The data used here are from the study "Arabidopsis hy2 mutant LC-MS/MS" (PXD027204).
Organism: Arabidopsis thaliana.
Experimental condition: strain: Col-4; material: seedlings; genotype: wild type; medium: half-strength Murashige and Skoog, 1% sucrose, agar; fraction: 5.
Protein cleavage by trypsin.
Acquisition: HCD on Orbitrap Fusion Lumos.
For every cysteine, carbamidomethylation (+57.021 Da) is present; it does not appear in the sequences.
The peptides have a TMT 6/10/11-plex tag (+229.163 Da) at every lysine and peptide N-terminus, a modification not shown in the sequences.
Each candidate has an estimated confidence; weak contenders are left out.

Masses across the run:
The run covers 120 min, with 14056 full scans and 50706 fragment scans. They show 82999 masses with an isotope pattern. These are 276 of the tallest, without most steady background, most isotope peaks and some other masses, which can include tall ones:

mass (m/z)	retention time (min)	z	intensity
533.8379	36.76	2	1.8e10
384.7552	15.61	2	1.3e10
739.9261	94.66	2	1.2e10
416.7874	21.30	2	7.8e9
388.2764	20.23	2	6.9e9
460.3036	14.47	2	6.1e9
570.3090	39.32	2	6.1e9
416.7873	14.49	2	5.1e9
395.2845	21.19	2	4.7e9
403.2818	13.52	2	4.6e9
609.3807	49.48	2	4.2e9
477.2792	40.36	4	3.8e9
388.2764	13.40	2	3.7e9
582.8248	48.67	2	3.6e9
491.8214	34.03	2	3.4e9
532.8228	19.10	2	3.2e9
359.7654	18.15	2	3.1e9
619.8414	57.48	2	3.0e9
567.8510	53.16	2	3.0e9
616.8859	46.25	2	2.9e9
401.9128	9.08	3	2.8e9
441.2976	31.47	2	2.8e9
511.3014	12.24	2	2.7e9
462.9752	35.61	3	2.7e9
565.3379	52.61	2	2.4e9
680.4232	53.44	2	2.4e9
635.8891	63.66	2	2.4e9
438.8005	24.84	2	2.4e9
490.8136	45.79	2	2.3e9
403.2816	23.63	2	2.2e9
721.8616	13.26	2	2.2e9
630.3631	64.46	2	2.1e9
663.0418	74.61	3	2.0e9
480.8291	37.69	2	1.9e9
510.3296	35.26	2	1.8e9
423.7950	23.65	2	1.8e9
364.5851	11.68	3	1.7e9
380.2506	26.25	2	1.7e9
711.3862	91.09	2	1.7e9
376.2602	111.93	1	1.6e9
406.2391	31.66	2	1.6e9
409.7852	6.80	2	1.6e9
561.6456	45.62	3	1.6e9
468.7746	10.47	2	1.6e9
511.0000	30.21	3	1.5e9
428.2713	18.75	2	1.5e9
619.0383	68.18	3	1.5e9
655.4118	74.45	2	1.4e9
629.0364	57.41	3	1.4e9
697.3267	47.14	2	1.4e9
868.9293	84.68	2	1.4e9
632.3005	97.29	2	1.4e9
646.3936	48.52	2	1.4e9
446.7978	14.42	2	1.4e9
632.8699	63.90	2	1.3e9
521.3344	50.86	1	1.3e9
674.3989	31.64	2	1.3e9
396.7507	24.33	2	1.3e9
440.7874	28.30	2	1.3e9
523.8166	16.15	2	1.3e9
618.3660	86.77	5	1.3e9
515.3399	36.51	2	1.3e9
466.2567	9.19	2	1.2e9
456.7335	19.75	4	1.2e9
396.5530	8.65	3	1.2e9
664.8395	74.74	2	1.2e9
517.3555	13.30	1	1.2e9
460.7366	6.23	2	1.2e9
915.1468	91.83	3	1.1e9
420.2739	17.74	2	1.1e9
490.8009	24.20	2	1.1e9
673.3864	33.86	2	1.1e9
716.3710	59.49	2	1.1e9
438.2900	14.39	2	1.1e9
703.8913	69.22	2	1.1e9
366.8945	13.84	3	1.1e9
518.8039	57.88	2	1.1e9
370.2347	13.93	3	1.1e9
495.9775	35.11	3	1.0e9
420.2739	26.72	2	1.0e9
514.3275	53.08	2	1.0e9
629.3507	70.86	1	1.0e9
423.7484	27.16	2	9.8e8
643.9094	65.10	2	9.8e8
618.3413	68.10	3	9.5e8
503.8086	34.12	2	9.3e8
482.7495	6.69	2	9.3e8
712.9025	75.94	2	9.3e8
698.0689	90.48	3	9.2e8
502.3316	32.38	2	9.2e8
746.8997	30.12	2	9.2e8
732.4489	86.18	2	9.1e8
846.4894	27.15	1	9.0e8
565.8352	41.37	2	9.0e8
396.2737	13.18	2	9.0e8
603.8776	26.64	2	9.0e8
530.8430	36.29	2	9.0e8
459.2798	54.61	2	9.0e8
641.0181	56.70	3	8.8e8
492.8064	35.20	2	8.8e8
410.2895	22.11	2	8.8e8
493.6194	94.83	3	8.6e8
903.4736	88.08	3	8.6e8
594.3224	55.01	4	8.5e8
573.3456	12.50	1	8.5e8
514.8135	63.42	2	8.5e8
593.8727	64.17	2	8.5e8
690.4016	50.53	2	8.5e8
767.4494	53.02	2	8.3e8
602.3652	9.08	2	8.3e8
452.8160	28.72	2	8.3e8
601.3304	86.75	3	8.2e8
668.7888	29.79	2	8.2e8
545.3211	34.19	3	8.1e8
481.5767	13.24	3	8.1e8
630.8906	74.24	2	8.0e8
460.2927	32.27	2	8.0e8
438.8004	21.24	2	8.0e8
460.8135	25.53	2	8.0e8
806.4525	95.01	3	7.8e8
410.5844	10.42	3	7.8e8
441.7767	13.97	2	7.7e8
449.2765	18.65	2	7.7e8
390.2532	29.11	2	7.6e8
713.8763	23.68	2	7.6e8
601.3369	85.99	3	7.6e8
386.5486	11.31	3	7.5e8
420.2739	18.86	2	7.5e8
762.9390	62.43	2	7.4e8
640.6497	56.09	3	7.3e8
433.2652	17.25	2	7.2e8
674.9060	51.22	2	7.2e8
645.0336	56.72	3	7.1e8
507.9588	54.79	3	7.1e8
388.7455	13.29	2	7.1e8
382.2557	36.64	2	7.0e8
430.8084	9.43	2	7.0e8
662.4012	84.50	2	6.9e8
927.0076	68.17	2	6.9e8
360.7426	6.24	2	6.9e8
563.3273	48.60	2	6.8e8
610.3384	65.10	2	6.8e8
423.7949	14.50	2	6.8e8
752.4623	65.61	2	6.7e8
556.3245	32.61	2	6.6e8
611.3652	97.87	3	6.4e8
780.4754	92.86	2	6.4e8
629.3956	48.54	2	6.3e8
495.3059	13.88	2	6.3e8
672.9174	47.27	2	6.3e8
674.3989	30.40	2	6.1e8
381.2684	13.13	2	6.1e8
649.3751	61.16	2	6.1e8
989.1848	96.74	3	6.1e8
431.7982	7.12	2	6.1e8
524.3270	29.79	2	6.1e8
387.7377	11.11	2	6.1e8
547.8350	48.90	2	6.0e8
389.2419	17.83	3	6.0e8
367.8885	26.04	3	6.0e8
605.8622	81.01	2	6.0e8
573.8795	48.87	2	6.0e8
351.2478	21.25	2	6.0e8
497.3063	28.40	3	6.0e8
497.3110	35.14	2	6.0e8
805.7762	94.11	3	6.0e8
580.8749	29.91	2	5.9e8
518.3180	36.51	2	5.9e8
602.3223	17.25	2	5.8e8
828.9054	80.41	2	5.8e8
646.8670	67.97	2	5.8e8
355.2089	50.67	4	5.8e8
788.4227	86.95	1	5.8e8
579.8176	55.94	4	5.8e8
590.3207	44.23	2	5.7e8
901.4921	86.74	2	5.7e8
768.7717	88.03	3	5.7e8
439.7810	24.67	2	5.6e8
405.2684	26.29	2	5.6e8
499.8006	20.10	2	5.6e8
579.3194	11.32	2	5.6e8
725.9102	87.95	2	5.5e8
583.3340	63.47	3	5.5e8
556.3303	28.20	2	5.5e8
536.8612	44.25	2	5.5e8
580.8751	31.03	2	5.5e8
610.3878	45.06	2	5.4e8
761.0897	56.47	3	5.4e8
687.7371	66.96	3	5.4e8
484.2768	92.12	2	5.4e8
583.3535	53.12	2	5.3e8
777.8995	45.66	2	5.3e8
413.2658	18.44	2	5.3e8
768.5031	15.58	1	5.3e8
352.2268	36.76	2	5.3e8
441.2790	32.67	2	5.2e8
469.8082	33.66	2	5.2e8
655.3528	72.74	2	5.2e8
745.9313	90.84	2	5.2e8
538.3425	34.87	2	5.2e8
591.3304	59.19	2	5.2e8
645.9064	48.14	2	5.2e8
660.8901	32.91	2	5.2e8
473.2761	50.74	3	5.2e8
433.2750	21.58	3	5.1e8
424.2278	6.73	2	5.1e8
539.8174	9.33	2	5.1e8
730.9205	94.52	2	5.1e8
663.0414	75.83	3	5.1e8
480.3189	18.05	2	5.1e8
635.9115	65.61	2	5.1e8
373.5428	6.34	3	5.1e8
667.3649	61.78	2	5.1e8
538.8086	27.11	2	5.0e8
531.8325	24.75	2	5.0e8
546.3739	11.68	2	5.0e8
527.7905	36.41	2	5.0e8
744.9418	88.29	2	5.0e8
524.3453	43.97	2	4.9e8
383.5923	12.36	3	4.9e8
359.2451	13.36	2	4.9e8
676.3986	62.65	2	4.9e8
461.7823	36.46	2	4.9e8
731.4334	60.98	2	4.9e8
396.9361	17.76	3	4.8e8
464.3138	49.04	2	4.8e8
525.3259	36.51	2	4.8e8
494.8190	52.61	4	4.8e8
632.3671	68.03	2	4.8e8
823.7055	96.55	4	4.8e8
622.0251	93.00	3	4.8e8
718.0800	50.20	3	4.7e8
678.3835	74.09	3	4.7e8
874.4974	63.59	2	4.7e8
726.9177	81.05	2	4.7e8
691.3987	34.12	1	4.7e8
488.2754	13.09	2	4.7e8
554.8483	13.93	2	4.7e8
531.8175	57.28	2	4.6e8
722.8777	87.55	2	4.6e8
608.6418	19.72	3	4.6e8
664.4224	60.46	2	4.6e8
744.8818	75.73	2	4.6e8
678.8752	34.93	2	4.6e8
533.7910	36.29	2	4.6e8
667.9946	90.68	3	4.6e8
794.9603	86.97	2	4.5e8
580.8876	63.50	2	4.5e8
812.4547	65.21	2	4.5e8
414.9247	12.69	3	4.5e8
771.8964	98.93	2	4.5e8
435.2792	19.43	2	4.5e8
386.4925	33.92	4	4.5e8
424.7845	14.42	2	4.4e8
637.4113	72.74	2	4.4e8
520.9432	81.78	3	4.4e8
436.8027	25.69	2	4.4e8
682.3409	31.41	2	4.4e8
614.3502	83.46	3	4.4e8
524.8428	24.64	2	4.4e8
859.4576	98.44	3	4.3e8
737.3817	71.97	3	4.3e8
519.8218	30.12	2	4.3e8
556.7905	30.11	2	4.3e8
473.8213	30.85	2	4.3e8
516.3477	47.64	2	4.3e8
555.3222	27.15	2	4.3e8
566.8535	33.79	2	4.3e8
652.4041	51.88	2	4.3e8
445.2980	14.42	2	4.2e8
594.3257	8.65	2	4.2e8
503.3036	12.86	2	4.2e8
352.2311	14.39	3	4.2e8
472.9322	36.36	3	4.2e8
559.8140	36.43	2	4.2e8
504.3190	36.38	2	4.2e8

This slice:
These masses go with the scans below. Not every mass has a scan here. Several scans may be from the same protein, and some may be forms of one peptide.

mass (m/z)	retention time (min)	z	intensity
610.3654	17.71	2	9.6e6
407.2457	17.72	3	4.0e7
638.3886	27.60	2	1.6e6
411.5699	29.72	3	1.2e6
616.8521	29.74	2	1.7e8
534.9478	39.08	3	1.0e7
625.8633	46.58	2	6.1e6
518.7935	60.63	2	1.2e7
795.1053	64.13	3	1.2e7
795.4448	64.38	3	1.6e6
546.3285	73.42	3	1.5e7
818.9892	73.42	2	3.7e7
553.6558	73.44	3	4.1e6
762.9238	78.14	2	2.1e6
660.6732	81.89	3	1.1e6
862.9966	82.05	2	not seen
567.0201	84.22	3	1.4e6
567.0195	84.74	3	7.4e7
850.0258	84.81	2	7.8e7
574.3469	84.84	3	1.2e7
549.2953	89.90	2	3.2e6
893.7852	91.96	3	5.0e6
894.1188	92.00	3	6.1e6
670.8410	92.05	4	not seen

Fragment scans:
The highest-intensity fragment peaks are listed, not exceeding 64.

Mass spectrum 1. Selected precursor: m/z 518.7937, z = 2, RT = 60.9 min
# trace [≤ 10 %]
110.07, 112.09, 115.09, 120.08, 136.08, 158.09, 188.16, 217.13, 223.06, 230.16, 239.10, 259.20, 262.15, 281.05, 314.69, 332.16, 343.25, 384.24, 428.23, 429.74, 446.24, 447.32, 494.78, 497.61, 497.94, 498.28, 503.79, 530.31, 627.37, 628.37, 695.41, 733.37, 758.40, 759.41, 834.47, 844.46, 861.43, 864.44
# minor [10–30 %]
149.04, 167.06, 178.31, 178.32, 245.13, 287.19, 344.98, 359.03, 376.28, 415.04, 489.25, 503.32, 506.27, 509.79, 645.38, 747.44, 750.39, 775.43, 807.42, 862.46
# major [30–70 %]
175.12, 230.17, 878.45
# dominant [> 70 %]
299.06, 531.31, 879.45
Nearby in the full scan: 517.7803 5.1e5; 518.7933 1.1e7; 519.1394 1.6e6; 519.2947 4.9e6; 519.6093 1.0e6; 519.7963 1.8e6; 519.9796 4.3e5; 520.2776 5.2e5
Plausible peptides:
1. GPFPFSR, confident
Source protein: NADPH-dependent alkenal/one oxidoreductase, chloroplastic (AOR, Q9ZUC1)
Fragment annotation:
112.09  imm R-NH3
120.08  imm F
158.09  y(1)-NH3
175.12  y(1)
230.17  intact tag
245.13  y(2)-NH3
259.20  a(1)
262.15  y(2)
287.19  b(1)
332.16  internal PFS
384.24  b(2)
489.25  y(4)-NH3
503.32  a(3)
506.27  y(4)
509.79  p-H2O++
531.31  b(3)
628.37  b(4)
733.37  y(6)-NH3
747.44  a(5)
750.39  y(6)
775.43  b(5)
844.46  b(6)-H2O

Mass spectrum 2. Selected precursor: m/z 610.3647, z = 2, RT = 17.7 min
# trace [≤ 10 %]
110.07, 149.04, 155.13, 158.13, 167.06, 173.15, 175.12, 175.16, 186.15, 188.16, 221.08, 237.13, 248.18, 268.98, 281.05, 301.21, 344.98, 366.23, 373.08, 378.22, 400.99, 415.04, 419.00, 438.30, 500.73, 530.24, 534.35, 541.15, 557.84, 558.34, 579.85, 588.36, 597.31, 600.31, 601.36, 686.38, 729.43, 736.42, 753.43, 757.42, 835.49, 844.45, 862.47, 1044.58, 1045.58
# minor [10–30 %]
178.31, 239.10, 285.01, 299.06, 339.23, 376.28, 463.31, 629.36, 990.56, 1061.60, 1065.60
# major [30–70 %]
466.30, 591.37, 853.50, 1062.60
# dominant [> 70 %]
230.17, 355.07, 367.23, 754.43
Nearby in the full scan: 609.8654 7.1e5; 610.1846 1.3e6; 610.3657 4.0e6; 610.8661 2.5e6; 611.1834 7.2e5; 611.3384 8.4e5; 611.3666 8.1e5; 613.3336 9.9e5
Plausible peptides:
1. HVYGASK, confident
Source protein: NADPH-dependent alkenal/one oxidoreductase, chloroplastic (AOR, Q9ZUC1)
Fragment annotation:
110.07  imm H
230.17  intact tag
339.23  a(1)
367.23  b(1)
376.28  y(1)
438.30  a(2)
463.31  y(2)
466.30  b(2)
534.35  y(3)
591.37  y(4)
601.36  p-H2O++
629.36  b(3)
686.38  b(4)
729.43  a(5)
736.42  y(5)-H2O
754.43  y(5)
757.42  b(5)
835.49  y(6)-H2O
844.45  b(6)
853.50  y(6)

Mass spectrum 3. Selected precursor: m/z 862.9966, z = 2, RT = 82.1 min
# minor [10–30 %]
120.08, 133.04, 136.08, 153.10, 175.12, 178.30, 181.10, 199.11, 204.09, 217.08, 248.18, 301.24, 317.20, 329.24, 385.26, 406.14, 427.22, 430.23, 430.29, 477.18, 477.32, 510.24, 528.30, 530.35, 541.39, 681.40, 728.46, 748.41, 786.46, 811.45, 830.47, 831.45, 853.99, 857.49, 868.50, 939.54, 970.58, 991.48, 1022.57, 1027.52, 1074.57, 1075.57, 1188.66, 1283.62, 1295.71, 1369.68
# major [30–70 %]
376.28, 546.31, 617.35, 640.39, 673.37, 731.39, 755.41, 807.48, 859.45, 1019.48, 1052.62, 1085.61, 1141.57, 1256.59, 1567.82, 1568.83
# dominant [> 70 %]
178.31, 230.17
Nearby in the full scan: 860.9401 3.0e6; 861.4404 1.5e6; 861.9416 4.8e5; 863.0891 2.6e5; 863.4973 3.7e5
Plausible peptides:
1. SLGADLAIDYTK, confident
Source protein: NADPH-dependent alkenal/one oxidoreductase, chloroplastic (AOR, Q9ZUC1)
Fragment annotation:
136.08  imm Y
230.17  intact tag
317.20  b(1)
376.28  y(1)
430.29  b(2)
477.32  y(2)
640.39  y(3)
673.37  b(5)
755.41  y(4)
786.46  b(6)
853.99  p-H2O++
857.49  b(7)
868.50  y(5)
939.54  y(6)
970.58  b(8)
1052.62  y(7)
1085.61  b(9)
1295.71  y(10)

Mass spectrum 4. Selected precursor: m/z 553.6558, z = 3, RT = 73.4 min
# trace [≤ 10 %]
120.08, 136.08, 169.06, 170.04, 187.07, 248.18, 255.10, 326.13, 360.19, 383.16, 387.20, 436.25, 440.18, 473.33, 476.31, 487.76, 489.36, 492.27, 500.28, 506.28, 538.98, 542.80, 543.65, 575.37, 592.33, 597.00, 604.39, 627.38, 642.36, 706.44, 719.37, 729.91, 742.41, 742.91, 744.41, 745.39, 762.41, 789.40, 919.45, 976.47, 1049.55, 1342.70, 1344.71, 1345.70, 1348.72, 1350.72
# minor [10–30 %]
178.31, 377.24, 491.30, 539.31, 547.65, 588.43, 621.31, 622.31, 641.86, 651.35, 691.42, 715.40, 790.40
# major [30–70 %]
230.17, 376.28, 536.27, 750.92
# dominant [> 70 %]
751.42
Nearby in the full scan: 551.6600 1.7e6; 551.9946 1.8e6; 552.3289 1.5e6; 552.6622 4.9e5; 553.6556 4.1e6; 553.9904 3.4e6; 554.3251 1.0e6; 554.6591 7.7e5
Plausible peptides:
1. FVVTSNGDVLK, carrying a sodium ion in place of a proton (+21.982 Da) at an undetermined site, probable
Source protein: NADPH-dependent alkenal/one oxidoreductase, chloroplastic (AOR, Q9ZUC1)
Fragment annotation:
120.08  imm F
230.17  intact tag
376.28  y(1)
377.24  b(1)
476.31  b(2)
489.36  y(2)
492.27  y(7)++
542.80  y(8)++
547.65  p-H2O+++
575.37  b(3)
588.43  y(3)
592.33  y(9)++
641.86  y(10)++

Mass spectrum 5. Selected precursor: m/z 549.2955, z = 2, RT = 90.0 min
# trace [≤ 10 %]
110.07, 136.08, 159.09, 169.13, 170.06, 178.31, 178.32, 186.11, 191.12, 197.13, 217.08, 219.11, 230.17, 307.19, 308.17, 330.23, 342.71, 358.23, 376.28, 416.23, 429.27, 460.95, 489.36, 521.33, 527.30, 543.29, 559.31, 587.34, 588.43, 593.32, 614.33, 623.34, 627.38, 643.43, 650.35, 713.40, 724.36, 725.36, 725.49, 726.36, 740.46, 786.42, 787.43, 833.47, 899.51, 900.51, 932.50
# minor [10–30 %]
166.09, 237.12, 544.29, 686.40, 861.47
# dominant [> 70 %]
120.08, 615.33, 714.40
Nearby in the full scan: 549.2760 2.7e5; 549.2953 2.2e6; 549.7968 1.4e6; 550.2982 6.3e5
Plausible peptides:
1. QADAVFAF, confident
Source protein: ATP sulfurylase 2 (APS2, Q43870)
Fragment annotation:
120.08  imm F
166.09  y(1)
219.11  y(2)-H2O
230.17  intact tag
237.12  y(2)
330.23  a(1)
358.23  b(1)
429.27  b(2)
544.29  b(3)
587.34  a(4)
615.33  b(4)
686.40  a(5)
714.40  b(5)
833.47  a(6)
861.47  b(6)
932.50  b(7)

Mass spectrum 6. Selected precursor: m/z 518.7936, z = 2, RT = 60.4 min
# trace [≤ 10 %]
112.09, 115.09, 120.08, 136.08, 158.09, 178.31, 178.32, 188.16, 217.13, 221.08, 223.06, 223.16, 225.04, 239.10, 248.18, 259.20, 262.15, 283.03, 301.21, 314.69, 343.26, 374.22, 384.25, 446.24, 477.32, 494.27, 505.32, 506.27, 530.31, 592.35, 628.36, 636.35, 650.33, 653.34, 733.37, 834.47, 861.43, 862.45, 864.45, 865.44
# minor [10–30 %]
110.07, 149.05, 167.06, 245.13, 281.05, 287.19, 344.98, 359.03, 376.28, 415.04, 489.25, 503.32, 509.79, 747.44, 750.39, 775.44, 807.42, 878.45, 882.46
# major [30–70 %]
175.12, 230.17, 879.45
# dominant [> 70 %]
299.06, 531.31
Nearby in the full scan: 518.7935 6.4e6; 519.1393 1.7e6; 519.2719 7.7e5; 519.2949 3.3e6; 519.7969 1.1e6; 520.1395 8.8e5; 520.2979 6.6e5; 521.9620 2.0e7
The same precursor as scan 1. The peaks in common include that scan's b(2), b(3), b(4), b(5), y(1), y(2), y(4) and y(6).
Plausible peptides:
1. GPFPFSR, confident
Source protein: NADPH-dependent alkenal/one oxidoreductase, chloroplastic (AOR, Q9ZUC1)
Fragment annotation:
112.09  imm R-NH3
120.08  imm F
158.09  y(1)-NH3
175.12  y(1)
230.17  intact tag
245.13  y(2)-NH3
259.20  a(1)
262.15  y(2)
287.19  b(1)
384.25  b(2)
489.25  y(4)-NH3
503.32  a(3)
506.27  y(4)
509.79  p-H2O++
531.31  b(3)
628.36  b(4)
653.34  y(5)
733.37  y(6)-NH3
747.44  a(5)
750.39  y(6)
775.44  b(5)

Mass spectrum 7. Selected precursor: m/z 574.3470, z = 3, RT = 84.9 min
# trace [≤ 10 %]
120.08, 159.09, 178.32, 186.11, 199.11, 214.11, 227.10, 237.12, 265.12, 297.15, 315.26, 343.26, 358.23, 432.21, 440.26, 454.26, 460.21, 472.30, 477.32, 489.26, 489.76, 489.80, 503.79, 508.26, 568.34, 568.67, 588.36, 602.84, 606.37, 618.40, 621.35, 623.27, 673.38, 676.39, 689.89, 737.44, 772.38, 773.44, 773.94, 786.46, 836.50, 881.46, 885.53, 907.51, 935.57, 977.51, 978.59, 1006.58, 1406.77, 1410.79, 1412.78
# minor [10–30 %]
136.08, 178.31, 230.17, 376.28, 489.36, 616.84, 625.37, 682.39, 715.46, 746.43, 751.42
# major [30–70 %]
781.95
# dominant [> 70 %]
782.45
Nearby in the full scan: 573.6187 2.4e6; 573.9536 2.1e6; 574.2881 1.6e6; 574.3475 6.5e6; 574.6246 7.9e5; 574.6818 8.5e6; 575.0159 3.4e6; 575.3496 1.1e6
Plausible peptides: unknown

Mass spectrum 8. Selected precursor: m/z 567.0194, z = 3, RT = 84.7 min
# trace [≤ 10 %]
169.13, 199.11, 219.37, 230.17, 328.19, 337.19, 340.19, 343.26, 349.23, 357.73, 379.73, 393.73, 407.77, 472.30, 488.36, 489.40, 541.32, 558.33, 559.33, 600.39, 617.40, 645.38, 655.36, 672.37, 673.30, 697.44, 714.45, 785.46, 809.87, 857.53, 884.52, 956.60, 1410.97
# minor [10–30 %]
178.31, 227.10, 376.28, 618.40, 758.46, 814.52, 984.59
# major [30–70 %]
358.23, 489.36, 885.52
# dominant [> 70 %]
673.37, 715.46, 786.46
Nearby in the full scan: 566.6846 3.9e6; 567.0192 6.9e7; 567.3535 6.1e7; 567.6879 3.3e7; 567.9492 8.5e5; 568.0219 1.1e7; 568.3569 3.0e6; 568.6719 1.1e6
Plausible peptides:
1. LESNIVVPEIK, confident
Source protein: NADPH-dependent alkenal/one oxidoreductase, chloroplastic (AOR, Q9ZUC1)
Fragment annotation:
199.11  internal PE-CO
227.10  internal PE
230.17  intact tag
340.19  internal PEI
343.26  b(1)
349.23  y(4)-H2O++
358.23  y(4)++
376.28  y(1)
407.77  y(5)++
472.30  b(2)
489.36  y(2)
541.32  b(3)-H2O
559.33  b(3)
600.39  y(3)-H2O
618.40  y(3)
645.38  a(4)
655.36  b(4)-H2O
673.37  b(4)
697.44  y(4)-H2O
715.46  y(4)
758.46  a(5)
786.46  b(5)
814.52  y(5)
857.53  a(6)
885.52  b(6)
956.60  a(7)
984.59  b(7)

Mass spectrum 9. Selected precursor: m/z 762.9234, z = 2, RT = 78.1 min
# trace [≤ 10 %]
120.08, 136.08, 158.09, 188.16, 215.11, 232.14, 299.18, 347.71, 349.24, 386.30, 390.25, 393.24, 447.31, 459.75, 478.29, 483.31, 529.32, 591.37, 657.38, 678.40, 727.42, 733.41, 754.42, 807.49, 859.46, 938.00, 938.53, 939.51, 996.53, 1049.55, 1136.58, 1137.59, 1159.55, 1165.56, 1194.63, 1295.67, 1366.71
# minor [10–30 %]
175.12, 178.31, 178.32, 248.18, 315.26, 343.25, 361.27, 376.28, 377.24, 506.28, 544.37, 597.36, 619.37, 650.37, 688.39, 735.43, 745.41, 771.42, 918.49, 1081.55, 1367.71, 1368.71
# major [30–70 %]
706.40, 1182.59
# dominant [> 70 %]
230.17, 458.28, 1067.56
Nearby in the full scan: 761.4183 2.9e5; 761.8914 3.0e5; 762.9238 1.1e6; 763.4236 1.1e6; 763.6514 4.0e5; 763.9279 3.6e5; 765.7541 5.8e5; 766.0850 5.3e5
Plausible peptides:
1. IN(+0.98)AGANFYIVGR, confident
Source protein: ATP sulfurylase 2 (APS2, Q43870) (or a close relative)
Fragment annotation:
120.08  imm F
136.08  imm Y
158.09  y(1)-NH3
175.12  y(1)
215.11  y(2)-NH3
230.17  intact tag
232.14  y(2)
315.26  a(1)
343.25  b(1)
458.28  b(2)
529.32  b(3)
657.38  b(5)
754.42  y(6)
771.42  b(6)
918.49  b(7)
939.51  y(8)
996.53  y(9)
1067.56  y(10)
1081.55  b(8)
1165.56  y(11)-NH3
1182.59  y(11)
1194.63  b(9)

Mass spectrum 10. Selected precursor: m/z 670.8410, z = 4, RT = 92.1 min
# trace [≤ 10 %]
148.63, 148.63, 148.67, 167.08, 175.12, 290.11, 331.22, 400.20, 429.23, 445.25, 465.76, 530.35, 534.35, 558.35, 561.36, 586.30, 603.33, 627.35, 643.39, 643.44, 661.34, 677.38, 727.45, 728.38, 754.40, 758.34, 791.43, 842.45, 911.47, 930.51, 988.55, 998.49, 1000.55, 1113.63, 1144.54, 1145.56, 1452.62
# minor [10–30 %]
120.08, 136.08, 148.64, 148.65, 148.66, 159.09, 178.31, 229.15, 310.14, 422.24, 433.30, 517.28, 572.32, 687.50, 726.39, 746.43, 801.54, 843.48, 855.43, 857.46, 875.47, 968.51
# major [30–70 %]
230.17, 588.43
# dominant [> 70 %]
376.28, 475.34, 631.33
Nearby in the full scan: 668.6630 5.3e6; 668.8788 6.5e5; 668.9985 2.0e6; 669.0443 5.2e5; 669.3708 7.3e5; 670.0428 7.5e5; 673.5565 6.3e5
Plausible peptides:
1. TGENPPDGFM(+15.99)CPSGWNVLVK as its M+1 isotope, likely
2. TGENPPDGFMCPSGW(+15.99)NVLVK as its M+1 isotope, unlikely
Too few site-determining ions to place the modification firmly.
Source protein: ATP sulfurylase 2 (APS2, Q43870)
Fragment annotation (top candidate):
120.08  imm F
159.09  imm W
230.17  intact tag
310.14  internal PPD
331.22  b(1)
376.28  y(1)
400.20  internal WNV
475.34  y(2)
517.28  b(3)
588.43  y(3)
603.33  a(4)
631.33  b(4)
687.50  y(4)
728.38  b(5)
801.54  y(5)
1144.54  b(9)
1145.56  b(9) isotope

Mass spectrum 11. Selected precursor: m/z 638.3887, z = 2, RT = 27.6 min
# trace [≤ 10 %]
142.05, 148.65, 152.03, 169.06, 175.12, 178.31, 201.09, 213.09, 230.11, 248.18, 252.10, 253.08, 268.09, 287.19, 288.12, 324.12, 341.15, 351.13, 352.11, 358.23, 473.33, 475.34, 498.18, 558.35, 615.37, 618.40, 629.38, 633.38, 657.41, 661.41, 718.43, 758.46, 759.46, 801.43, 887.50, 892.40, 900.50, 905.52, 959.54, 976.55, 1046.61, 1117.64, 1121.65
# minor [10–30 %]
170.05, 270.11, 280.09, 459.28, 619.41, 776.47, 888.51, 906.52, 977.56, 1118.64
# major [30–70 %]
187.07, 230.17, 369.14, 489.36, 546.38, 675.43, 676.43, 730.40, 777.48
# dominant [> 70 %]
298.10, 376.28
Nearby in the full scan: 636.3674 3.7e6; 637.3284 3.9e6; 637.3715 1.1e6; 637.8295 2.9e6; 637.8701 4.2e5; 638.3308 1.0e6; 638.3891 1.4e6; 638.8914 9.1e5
Plausible peptides:
1. GATVGDAVK, confident
Source protein: Mitochondrial phosphate carrier protein 3, mitochondrial (MPT3, Q9FMU6)
Fragment annotation:
230.17  intact tag
287.19  b(1)
358.23  b(2)
376.28  y(1)
459.28  b(3)
475.34  y(2)
546.38  y(3)
558.35  b(4)
615.37  b(5)
629.38  p-H2O++
661.41  y(4)
718.43  y(5)
730.40  b(6)
801.43  b(7)
900.50  b(8)

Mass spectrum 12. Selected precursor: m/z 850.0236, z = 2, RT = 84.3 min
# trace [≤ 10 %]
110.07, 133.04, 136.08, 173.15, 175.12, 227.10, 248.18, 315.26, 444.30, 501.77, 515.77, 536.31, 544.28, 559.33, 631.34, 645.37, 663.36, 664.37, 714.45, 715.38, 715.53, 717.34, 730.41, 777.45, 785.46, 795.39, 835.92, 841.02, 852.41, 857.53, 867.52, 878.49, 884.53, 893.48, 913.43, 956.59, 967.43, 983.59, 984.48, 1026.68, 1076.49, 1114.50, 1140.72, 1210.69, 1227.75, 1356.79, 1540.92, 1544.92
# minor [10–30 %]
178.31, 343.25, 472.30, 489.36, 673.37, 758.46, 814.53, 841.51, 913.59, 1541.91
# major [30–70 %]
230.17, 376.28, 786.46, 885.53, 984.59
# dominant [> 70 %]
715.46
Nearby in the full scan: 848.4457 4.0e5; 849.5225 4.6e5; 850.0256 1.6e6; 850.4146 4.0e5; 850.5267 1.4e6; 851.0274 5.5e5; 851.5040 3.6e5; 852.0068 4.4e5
Same neutral mass as scan 8, in a different charge state and at about the same time. Recurring here: that scan's b(4), b(5), b(6), b(7), y(1), y(2), y(4) and y(5).
Plausible peptides:
1. LESNIVVPEIK, confident
Source protein: NADPH-dependent alkenal/one oxidoreductase, chloroplastic (AOR, Q9ZUC1)
Fragment annotation:
227.10  internal PE
230.17  intact tag
315.26  a(1)
343.25  b(1)
376.28  y(1)
444.30  a(2)
472.30  b(2)
489.36  y(2)
559.33  b(3)
673.37  b(4)
715.46  y(4)
758.46  a(5)
786.46  b(5)
814.53  y(5)
841.02  p-H2O++
841.51  p-NH3++
857.53  a(6)
867.52  b(6)-H2O
885.53  b(6)
913.59  y(6)
956.59  a(7)
984.59  b(7)
1026.68  y(7)
1140.72  y(8)
1210.69  b(9)
1227.75  y(9)
1356.79  y(10)

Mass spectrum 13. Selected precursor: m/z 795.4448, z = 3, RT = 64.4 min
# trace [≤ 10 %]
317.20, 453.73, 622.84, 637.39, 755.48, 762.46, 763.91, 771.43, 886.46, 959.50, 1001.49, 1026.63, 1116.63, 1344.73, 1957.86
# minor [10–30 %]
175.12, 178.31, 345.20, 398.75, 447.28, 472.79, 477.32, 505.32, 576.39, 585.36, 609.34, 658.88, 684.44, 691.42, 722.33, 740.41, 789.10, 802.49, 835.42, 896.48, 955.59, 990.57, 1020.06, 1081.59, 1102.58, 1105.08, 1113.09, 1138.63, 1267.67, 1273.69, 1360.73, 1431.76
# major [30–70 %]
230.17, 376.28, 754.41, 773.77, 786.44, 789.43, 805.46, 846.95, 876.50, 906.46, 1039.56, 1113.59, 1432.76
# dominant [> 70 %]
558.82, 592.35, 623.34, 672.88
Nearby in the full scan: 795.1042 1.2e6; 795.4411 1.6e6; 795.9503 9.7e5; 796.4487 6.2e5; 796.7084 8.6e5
Plausible peptides:
1. DLKEGDEVYANVSEK as its M+1 isotope, probable
Source protein: NADPH-dependent alkenal/one oxidoreductase, chloroplastic (AOR, Q9ZUC1)
Fragment annotation:
230.17  intact tag
317.20  a(1)
345.20  b(1)
376.28  y(1)
472.79  b(4)++
505.32  y(2)
558.82  b(6)++
592.35  y(3)
623.34  b(7)++
672.88  b(8)++
691.42  y(4)
754.41  b(9)++
789.10  p-H2O+++
789.43  p-NH3+++
805.46  y(5)
846.95  b(11)++
876.50  y(6)
896.48  b(12)++
1020.06  y(14)++
1039.56  y(7)
1116.63  b(6)
1138.63  y(8)
1267.67  y(9)
1344.73  b(8)

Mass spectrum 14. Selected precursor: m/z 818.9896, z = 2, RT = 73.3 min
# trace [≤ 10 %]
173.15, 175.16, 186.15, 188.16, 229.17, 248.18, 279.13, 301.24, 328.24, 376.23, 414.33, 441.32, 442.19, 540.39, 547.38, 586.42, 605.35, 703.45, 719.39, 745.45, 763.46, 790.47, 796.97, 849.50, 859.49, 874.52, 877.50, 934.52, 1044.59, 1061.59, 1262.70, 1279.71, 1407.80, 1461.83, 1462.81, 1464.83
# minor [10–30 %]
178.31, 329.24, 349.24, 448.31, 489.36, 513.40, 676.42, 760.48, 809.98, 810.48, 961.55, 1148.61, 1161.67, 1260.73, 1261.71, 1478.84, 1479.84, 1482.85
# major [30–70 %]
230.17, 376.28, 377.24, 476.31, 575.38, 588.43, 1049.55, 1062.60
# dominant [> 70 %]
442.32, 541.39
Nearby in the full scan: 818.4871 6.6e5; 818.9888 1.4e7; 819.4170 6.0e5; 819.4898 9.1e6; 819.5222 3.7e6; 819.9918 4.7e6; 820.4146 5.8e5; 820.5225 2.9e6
Against scan 4, the neutral mass is about 21.98 Da lighter. Shared peaks include scan 4's b(1), b(2), b(3), y(1), y(2) and y(3).
Plausible peptides:
1. FVVTSNGDVLK, confident
Source protein: NADPH-dependent alkenal/one oxidoreductase, chloroplastic (AOR, Q9ZUC1)
Fragment annotation:
230.17  intact tag
349.24  a(1)
376.28  y(1)
377.24  b(1)
448.31  a(2)
476.31  b(2)
489.36  y(2)
547.38  a(3)
575.38  b(3)
588.43  y(3)
676.42  b(4)
703.45  y(4)
745.45  b(5)-H2O
760.48  y(5)
763.46  b(5)
809.98  p-H2O++
810.48  p-NH3++
849.50  a(6)
859.49  b(6)-H2O
874.52  y(6)
877.50  b(6)
934.52  b(7)
961.55  y(7)
1044.59  y(8)-H2O
1049.55  b(8)
1062.60  y(8)
1148.61  b(9)
1161.67  y(9)
1260.73  y(10)
1261.71  b(10)

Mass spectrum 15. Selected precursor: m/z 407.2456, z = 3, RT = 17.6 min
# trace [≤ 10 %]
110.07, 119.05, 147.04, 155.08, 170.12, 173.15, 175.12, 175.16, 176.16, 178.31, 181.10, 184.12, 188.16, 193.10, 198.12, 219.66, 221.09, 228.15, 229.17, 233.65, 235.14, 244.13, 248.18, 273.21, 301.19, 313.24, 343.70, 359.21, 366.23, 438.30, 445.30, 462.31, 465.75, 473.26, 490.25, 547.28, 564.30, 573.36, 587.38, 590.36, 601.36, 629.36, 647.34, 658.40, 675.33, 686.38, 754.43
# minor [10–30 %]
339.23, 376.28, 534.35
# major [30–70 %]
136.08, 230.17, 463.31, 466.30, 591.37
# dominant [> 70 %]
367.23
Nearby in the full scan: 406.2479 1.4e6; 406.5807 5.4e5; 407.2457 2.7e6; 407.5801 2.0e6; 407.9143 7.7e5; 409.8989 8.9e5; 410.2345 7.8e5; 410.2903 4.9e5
The same neutral mass as scan 2, at another charge and at about the same time. The peaks in common include that scan's b(2), b(3), b(4), y(1), y(2), y(3), y(4) and y(5).
Plausible peptides:
1. HVYGASK, confident
Source protein: NADPH-dependent alkenal/one oxidoreductase, chloroplastic (AOR, Q9ZUC1)
Fragment annotation:
110.07  imm H
136.08  imm Y
184.12  b(1)++
193.10  internal YG-CO
221.09  internal YG
230.17  intact tag
233.65  b(2)++
339.23  a(1)
343.70  b(4)++
367.23  b(1)
376.28  y(1)
438.30  a(2)
445.30  y(2)-H2O
463.31  y(2)
466.30  b(2)
534.35  y(3)
573.36  y(4)-H2O
591.37  y(4)
601.36  a(3)
629.36  b(3)
686.38  b(4)
754.43  y(5)

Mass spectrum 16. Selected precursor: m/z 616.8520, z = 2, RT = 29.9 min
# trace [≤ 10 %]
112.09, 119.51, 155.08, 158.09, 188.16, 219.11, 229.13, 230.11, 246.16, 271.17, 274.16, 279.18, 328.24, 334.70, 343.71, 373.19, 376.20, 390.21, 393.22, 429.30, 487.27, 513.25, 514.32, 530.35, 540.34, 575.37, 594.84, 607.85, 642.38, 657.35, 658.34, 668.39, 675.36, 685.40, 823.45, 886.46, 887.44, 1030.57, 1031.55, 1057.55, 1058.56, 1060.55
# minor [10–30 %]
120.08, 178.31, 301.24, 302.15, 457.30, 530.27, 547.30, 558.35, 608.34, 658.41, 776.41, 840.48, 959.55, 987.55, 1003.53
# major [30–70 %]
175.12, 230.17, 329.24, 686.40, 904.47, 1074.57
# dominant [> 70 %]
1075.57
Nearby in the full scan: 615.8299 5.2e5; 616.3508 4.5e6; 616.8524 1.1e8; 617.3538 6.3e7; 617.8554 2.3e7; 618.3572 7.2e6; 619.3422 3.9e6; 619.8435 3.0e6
Plausible peptides:
1. VQTQPGFAR, confident
Source protein: Mitochondrial phosphate carrier protein 3, mitochondrial (MPT3, Q9FMU6) (or a close relative)
Fragment annotation:
112.09  imm R-NH3
120.08  imm F
155.08  internal PG
158.09  y(1)-NH3
175.12  y(1)
219.11  internal FA
229.13  y(2)-NH3
230.11  internal QT
230.17  intact tag
246.16  y(2)
274.16  y(5)++
301.24  a(1)
302.15  internal PGF
329.24  b(1)
373.19  internal PGFA
376.20  y(3)-NH3
393.22  y(3)
429.30  a(2)
457.30  b(2)
530.27  y(5)-NH3
530.35  a(3)
540.34  b(3)-H2O
547.30  y(5)
558.35  b(3)
607.85  p-H2O++
608.34  p-NH3++
658.41  a(4)
668.39  b(4)-H2O
675.36  y(6)
686.40  b(4)
776.41  y(7)
823.45  b(6)-NH3
840.48  b(6)
886.46  y(8)-H2O
887.44  y(8)-NH3
904.47  y(8)
959.55  a(7)
987.55  b(7)

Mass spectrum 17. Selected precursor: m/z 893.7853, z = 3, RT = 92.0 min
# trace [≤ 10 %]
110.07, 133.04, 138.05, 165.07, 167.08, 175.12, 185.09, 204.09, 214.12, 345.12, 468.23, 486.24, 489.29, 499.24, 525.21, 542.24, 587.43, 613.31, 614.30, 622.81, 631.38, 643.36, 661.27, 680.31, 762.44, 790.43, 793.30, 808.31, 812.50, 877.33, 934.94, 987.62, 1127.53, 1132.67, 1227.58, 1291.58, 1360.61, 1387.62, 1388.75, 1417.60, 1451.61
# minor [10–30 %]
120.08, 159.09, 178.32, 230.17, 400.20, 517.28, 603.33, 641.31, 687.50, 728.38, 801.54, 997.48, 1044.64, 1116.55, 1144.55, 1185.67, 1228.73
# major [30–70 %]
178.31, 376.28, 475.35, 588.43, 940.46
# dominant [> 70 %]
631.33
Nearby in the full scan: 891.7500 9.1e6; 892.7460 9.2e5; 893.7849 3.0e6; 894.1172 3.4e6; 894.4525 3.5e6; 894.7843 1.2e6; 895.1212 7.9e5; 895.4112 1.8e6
Plausible peptides:
1. TGENPPDGFM(+15.99)CPSGWNVLVK, confident
Source protein: ATP sulfurylase 2 (APS2, Q43870)
Fragment annotation:
120.08  imm F
133.04  imm C(cam)
159.09  imm W
167.08  internal PS-H2O
185.09  internal PS
214.12  internal NV
230.17  intact tag
345.12  internal CPS
376.28  y(1)
400.20  internal WNV
475.35  y(2)
489.29  a(3)
517.28  b(3)
542.24  internal PSGWN
588.43  y(3)
603.33  a(4)
613.31  b(4)-H2O
614.30  b(4)-NH3
631.33  b(4)
641.31  internal PSGWNV
661.27  internal PPDGFM(+15.99)
687.50  y(4)
728.38  b(5)
801.54  y(5)
940.46  b(7)
987.62  y(6)
997.48  b(8)
1044.64  y(7)
1116.55  a(9)
1127.53  b(9)-NH3
1144.55  b(9)
1228.73  y(9)
1291.58  b(10)
1387.62  b(11)-CH4SO
1388.75  y(10)
1451.61  b(11)

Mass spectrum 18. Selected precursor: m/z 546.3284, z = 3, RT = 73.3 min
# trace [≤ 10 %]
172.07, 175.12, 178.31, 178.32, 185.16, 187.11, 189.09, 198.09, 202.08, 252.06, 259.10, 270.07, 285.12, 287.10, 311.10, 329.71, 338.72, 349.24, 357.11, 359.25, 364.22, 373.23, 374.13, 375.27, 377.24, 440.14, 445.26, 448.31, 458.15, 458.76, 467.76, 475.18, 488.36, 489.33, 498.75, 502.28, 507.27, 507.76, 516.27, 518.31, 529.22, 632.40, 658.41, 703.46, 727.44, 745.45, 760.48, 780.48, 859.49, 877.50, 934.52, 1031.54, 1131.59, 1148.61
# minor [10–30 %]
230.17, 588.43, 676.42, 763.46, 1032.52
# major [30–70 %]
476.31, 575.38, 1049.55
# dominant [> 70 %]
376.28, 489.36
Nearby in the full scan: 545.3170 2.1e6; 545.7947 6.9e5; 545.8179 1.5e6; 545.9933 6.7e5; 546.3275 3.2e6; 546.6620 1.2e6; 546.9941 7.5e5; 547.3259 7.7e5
The same neutral mass as scan 14, in a different charge state and at about the same time. Shared peaks include that scan's b(7), b(8), b(9), y(1), y(2), y(3), y(4) and y(5).
Plausible peptides:
1. FVVTSNGDVLK, confident
Source protein: NADPH-dependent alkenal/one oxidoreductase, chloroplastic (AOR, Q9ZUC1)
Fragment annotation:
172.07  internal NG
189.09  internal TS
202.08  internal SN
230.17  intact tag
259.10  internal SNG
287.10  internal NGD
349.24  a(1)
359.25  y(1)-NH3
374.13  internal SNGD
376.28  y(1)
377.24  b(1)
448.31  a(2)
476.31  b(2)
489.36  y(2)
575.38  b(3)
588.43  y(3)
658.41  b(4)-H2O
676.42  b(4)
703.46  y(4)
745.45  b(5)-H2O
760.48  y(5)
763.46  b(5)
859.49  b(6)-H2O
877.50  b(6)
934.52  b(7)
1031.54  b(8)-H2O
1032.52  b(8)-NH3
1049.55  b(8)
1131.59  b(9)-NH3
1148.61  b(9)

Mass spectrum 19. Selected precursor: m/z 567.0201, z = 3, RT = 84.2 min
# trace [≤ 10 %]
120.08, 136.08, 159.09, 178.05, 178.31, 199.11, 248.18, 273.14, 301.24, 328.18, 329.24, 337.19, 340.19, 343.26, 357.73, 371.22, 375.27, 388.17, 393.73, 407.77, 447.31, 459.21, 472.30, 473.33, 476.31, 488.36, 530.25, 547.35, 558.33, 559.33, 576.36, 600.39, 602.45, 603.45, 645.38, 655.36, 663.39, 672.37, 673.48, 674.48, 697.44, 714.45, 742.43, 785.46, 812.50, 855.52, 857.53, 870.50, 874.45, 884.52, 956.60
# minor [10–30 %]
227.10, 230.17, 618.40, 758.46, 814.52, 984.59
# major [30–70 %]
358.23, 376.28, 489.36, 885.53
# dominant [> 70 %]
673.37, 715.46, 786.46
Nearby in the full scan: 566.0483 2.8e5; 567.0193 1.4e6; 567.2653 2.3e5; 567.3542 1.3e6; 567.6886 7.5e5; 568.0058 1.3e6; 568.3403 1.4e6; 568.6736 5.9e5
Same precursor as scan 8. Shared peaks include scan 8's b(7), y(1), y(2), y(3), y(4), y(4)++, y(5) and y(5)++.
Plausible peptides:
1. LESNIVVPEIK, confident
Source protein: NADPH-dependent alkenal/one oxidoreductase, chloroplastic (AOR, Q9ZUC1)
Fragment annotation:
199.11  internal PE-CO
227.10  internal PE
230.17  intact tag
340.19  internal PEI
343.26  b(1)
358.23  y(4)++
376.28  y(1)
407.77  y(5)++
472.30  b(2)
489.36  y(2)
559.33  b(3)
600.39  y(3)-H2O
618.40  y(3)
645.38  a(4)
655.36  b(4)-H2O
673.37  b(4)
697.44  y(4)-H2O
715.46  y(4)
758.46  a(5)
786.46  b(5)
814.52  y(5)
857.53  a(6)
885.53  b(6)
956.60  a(7)
984.59  b(7)

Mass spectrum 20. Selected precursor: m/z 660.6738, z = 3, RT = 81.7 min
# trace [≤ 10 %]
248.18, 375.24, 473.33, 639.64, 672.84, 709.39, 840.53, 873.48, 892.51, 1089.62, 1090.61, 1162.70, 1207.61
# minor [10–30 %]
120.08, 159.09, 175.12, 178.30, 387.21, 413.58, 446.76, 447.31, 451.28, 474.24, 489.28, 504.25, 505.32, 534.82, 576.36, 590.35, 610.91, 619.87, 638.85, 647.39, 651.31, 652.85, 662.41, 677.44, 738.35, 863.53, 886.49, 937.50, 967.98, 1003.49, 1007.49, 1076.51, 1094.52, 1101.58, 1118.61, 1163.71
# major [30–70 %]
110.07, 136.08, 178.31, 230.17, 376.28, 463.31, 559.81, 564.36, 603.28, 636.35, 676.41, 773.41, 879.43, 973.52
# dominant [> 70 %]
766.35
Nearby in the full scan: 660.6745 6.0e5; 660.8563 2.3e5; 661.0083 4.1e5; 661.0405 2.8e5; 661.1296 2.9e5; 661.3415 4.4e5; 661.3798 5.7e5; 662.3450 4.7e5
Plausible peptides:
1. EDEYLQSLHFNSLR, confident
Source protein: ATP sulfurylase 2 (APS2, Q43870)
Fragment annotation:
110.07  imm H
120.08  imm F
136.08  imm Y
175.12  y(1)
230.17  intact tag
375.24  y(3)
387.21  y(6)++
474.24  b(2)
489.28  y(4)
603.28  b(3)
636.35  y(5)
672.84  b(9)++
738.35  a(4)
766.35  b(4)
773.41  y(6)
879.43  b(5)
886.49  y(7)
973.52  y(8)
1007.49  b(6)
1076.51  b(7)-H2O
1094.52  b(7)
1101.58  y(9)
1207.61  b(8)

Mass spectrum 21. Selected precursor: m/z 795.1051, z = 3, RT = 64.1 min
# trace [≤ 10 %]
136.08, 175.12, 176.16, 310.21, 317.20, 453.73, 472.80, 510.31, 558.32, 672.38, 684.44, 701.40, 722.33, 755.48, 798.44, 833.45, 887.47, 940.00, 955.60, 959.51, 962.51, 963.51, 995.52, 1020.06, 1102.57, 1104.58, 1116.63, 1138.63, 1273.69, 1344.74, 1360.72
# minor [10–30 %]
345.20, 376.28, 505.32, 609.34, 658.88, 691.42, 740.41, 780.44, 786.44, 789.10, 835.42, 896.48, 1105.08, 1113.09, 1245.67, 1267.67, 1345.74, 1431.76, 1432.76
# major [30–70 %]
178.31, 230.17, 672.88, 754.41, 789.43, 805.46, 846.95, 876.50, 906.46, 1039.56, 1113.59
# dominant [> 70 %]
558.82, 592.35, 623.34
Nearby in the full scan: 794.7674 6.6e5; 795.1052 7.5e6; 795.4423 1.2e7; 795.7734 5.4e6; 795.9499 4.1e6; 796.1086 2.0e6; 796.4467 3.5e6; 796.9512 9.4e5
Plausible peptides:
1. DLKEGDEVYANVSEK, confident
Source protein: NADPH-dependent alkenal/one oxidoreductase, chloroplastic (AOR, Q9ZUC1)
Fragment annotation:
136.08  imm Y
230.17  intact tag
317.20  a(1)
345.20  b(1)
376.28  y(1)
472.80  b(4)++
505.32  y(2)
558.82  b(6)++
592.35  y(3)
623.34  b(7)++
672.88  b(8)++
691.42  y(4)
754.41  b(9)++
789.10  p-H2O+++
789.43  p-NH3+++
805.46  y(5)
846.95  b(11)++
876.50  y(6)
887.47  b(12)-H2O++
896.48  b(12)++
940.00  b(13)++
963.51  y(13)++
995.52  b(14)-H2O++
1020.06  y(14)++
1039.56  y(7)
1116.63  b(6)
1138.63  y(8)
1245.67  b(7)
1267.67  y(9)
1344.74  b(8)
1345.74  b(8) isotope
Apparently also in the isolation window: SCSASLAPVILSR, 2+, precursor 795.45. Ions: y(1) 175.12, y(6) 684.44, b(5) 722.33, y(7) 755.48, b(6) 835.42, b(7) 906.46, y(9) 955.60, b(9) 1102.57, y(12) 1273.69

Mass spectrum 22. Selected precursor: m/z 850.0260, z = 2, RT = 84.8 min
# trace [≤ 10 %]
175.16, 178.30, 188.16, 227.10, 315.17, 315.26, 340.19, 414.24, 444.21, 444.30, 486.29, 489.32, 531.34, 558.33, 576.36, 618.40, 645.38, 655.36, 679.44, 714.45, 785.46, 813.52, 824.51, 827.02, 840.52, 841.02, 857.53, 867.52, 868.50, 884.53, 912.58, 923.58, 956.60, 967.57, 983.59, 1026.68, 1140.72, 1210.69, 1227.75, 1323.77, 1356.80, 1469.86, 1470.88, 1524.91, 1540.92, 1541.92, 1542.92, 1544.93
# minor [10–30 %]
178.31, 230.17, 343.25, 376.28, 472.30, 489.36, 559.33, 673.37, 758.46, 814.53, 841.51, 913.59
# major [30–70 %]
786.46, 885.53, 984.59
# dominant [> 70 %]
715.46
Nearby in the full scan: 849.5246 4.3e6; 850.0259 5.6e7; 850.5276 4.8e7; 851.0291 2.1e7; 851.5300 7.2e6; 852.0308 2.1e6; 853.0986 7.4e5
Same neutral mass as scan 19, in a different charge state. The peaks in common include scan 19's b(5), b(6), b(7), y(1), y(2), y(3), y(4) and y(5).
Plausible peptides:
1. LESNIVVPEIK, confident
Source protein: NADPH-dependent alkenal/one oxidoreductase, chloroplastic (AOR, Q9ZUC1)
Fragment annotation:
227.10  internal PE
230.17  intact tag
315.17  internal SNI
315.26  a(1)
340.19  internal PEI
343.25  b(1)
376.28  y(1)
414.24  internal SNIV
444.21  internal ESNI
444.30  a(2)
472.30  b(2)
489.36  y(2)
531.34  a(3)
559.33  b(3)
618.40  y(3)
645.38  a(4)
655.36  b(4)-H2O
673.37  b(4)
715.46  y(4)
758.46  a(5)
786.46  b(5)
814.53  y(5)
841.02  p-H2O++
841.51  p-NH3++
857.53  a(6)
867.52  b(6)-H2O
868.50  b(6)-NH3
885.53  b(6)
913.59  y(6)
956.60  a(7)
967.57  b(7)-NH3
984.59  b(7)
1026.68  y(7)
1140.72  y(8)
1210.69  b(9)
1227.75  y(9)
1323.77  b(10)
1356.80  y(10)

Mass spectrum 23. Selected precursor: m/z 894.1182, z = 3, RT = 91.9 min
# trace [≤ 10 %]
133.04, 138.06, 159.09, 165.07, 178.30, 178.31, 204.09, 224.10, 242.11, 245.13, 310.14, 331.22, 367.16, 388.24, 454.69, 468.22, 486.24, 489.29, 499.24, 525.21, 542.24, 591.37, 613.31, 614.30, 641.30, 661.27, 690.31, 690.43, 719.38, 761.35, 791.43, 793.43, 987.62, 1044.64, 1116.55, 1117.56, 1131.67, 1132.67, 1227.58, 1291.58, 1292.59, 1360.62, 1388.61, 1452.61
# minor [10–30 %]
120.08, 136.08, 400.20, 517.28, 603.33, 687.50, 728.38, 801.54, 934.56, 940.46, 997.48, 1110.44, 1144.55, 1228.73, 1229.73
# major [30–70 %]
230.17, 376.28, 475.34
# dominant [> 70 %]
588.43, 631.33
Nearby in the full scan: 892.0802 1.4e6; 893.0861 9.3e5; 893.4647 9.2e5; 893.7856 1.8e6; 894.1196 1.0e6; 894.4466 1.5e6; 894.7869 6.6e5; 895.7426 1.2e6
Plausible peptides:
1. TGENPPDGFM(+15.99)CPSGWNVLVK as its M+1 isotope, confident
Source protein: ATP sulfurylase 2 (APS2, Q43870)
Fragment annotation:
120.08  imm F
133.04  imm C(cam)
159.09  imm W
224.10  internal PSG-H2O
230.17  intact tag
242.11  internal PSG
310.14  internal PPD
331.22  b(1)
367.16  internal PPDG
376.28  y(1)
388.24  b(2)
400.20  internal WNV
475.34  y(2)
489.29  a(3)
517.28  b(3)
542.24  internal PSGWN
588.43  y(3)
603.33  a(4)
613.31  b(4)-H2O
614.30  b(4)-NH3
631.33  b(4)
641.30  internal PSGWNV
661.27  internal PPDGFM(+15.99)
687.50  y(4)
728.38  b(5)
801.54  y(5)
940.46  b(7)
987.62  y(6)
997.48  b(8)
1044.64  y(7)
1116.55  a(9)
1117.56  a(9) isotope
1131.67  y(8)
1132.67  y(8) isotope
1144.55  b(9)
1227.58  b(10)-CH4SO
1228.73  y(9)
1229.73  y(9) isotope
1291.58  b(10)
1292.59  b(10) isotope

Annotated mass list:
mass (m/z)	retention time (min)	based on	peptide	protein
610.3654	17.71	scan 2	HVYGASK	AOR
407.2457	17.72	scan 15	HVYGASK	AOR
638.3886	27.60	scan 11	GATVGDAVK	MPT3
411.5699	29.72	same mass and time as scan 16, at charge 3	VQTQPGFAR	MPT3 (or a close relative)
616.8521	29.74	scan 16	VQTQPGFAR	MPT3 (or a close relative)
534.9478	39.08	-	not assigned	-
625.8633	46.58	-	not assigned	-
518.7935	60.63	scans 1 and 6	GPFPFSR	AOR
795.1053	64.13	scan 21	DLKEGDEVYANVSEK	AOR
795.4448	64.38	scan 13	DLKEGDEVYANVSEK as its M+1 isotope	AOR
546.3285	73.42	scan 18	FVVTSNGDVLK	AOR
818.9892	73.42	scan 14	FVVTSNGDVLK	AOR
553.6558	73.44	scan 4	FVVTSNGDVLK and a sodium ion in place of a proton (+21.982 Da), position not fixed by the fragments	AOR
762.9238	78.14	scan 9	IN(+0.98)AGANFYIVGR	APS2 (or a close relative)
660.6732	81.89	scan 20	EDEYLQSLHFNSLR	APS2
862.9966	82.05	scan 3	SLGADLAIDYTK	AOR
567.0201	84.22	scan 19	LESNIVVPEIK	AOR
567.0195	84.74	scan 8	LESNIVVPEIK	AOR
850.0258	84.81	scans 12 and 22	LESNIVVPEIK	AOR
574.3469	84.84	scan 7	not assigned	-
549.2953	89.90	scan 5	QADAVFAF	APS2
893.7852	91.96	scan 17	TGENPPDGFM(+15.99)CPSGWNVLVK	APS2
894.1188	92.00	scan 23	TGENPPDGFM(+15.99)CPSGWNVLVK as its M+1 isotope	APS2
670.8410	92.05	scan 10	TGENPPDGFM(+15.99)CPSGWNVLVK as its M+1 isotope (site uncertain)	APS2

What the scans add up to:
- Scans 1, 2, 3, 4, 6, 8, 12, 13, 14, 15, 18, 19, 21 and 22: 6 peptides of NADPH-dependent alkenal/one oxidoreductase, chloroplastic (AOR, Q9ZUC1). These scans cover residues 94-104, 157-171, 249-255, 270-281, 328-338 and 357-363 of its 386 residues.
- Scans 5, 9, 10, 17, 20 and 23: 4 peptides of ATP sulfurylase 2 (APS2, Q43870). These scans cover residues 122-135, 253-260, 353-364 and 439-458 of its 476 residues. 1 of the peptides could also come from a close relative.
- Scans 11 and 16: 2 peptides of Mitochondrial phosphate carrier protein 3, mitochondrial (MPT3, Q9FMU6). These scans cover residues 203-211 and 309-317 of its 375 residues. 1 of the peptides could also come from a close relative.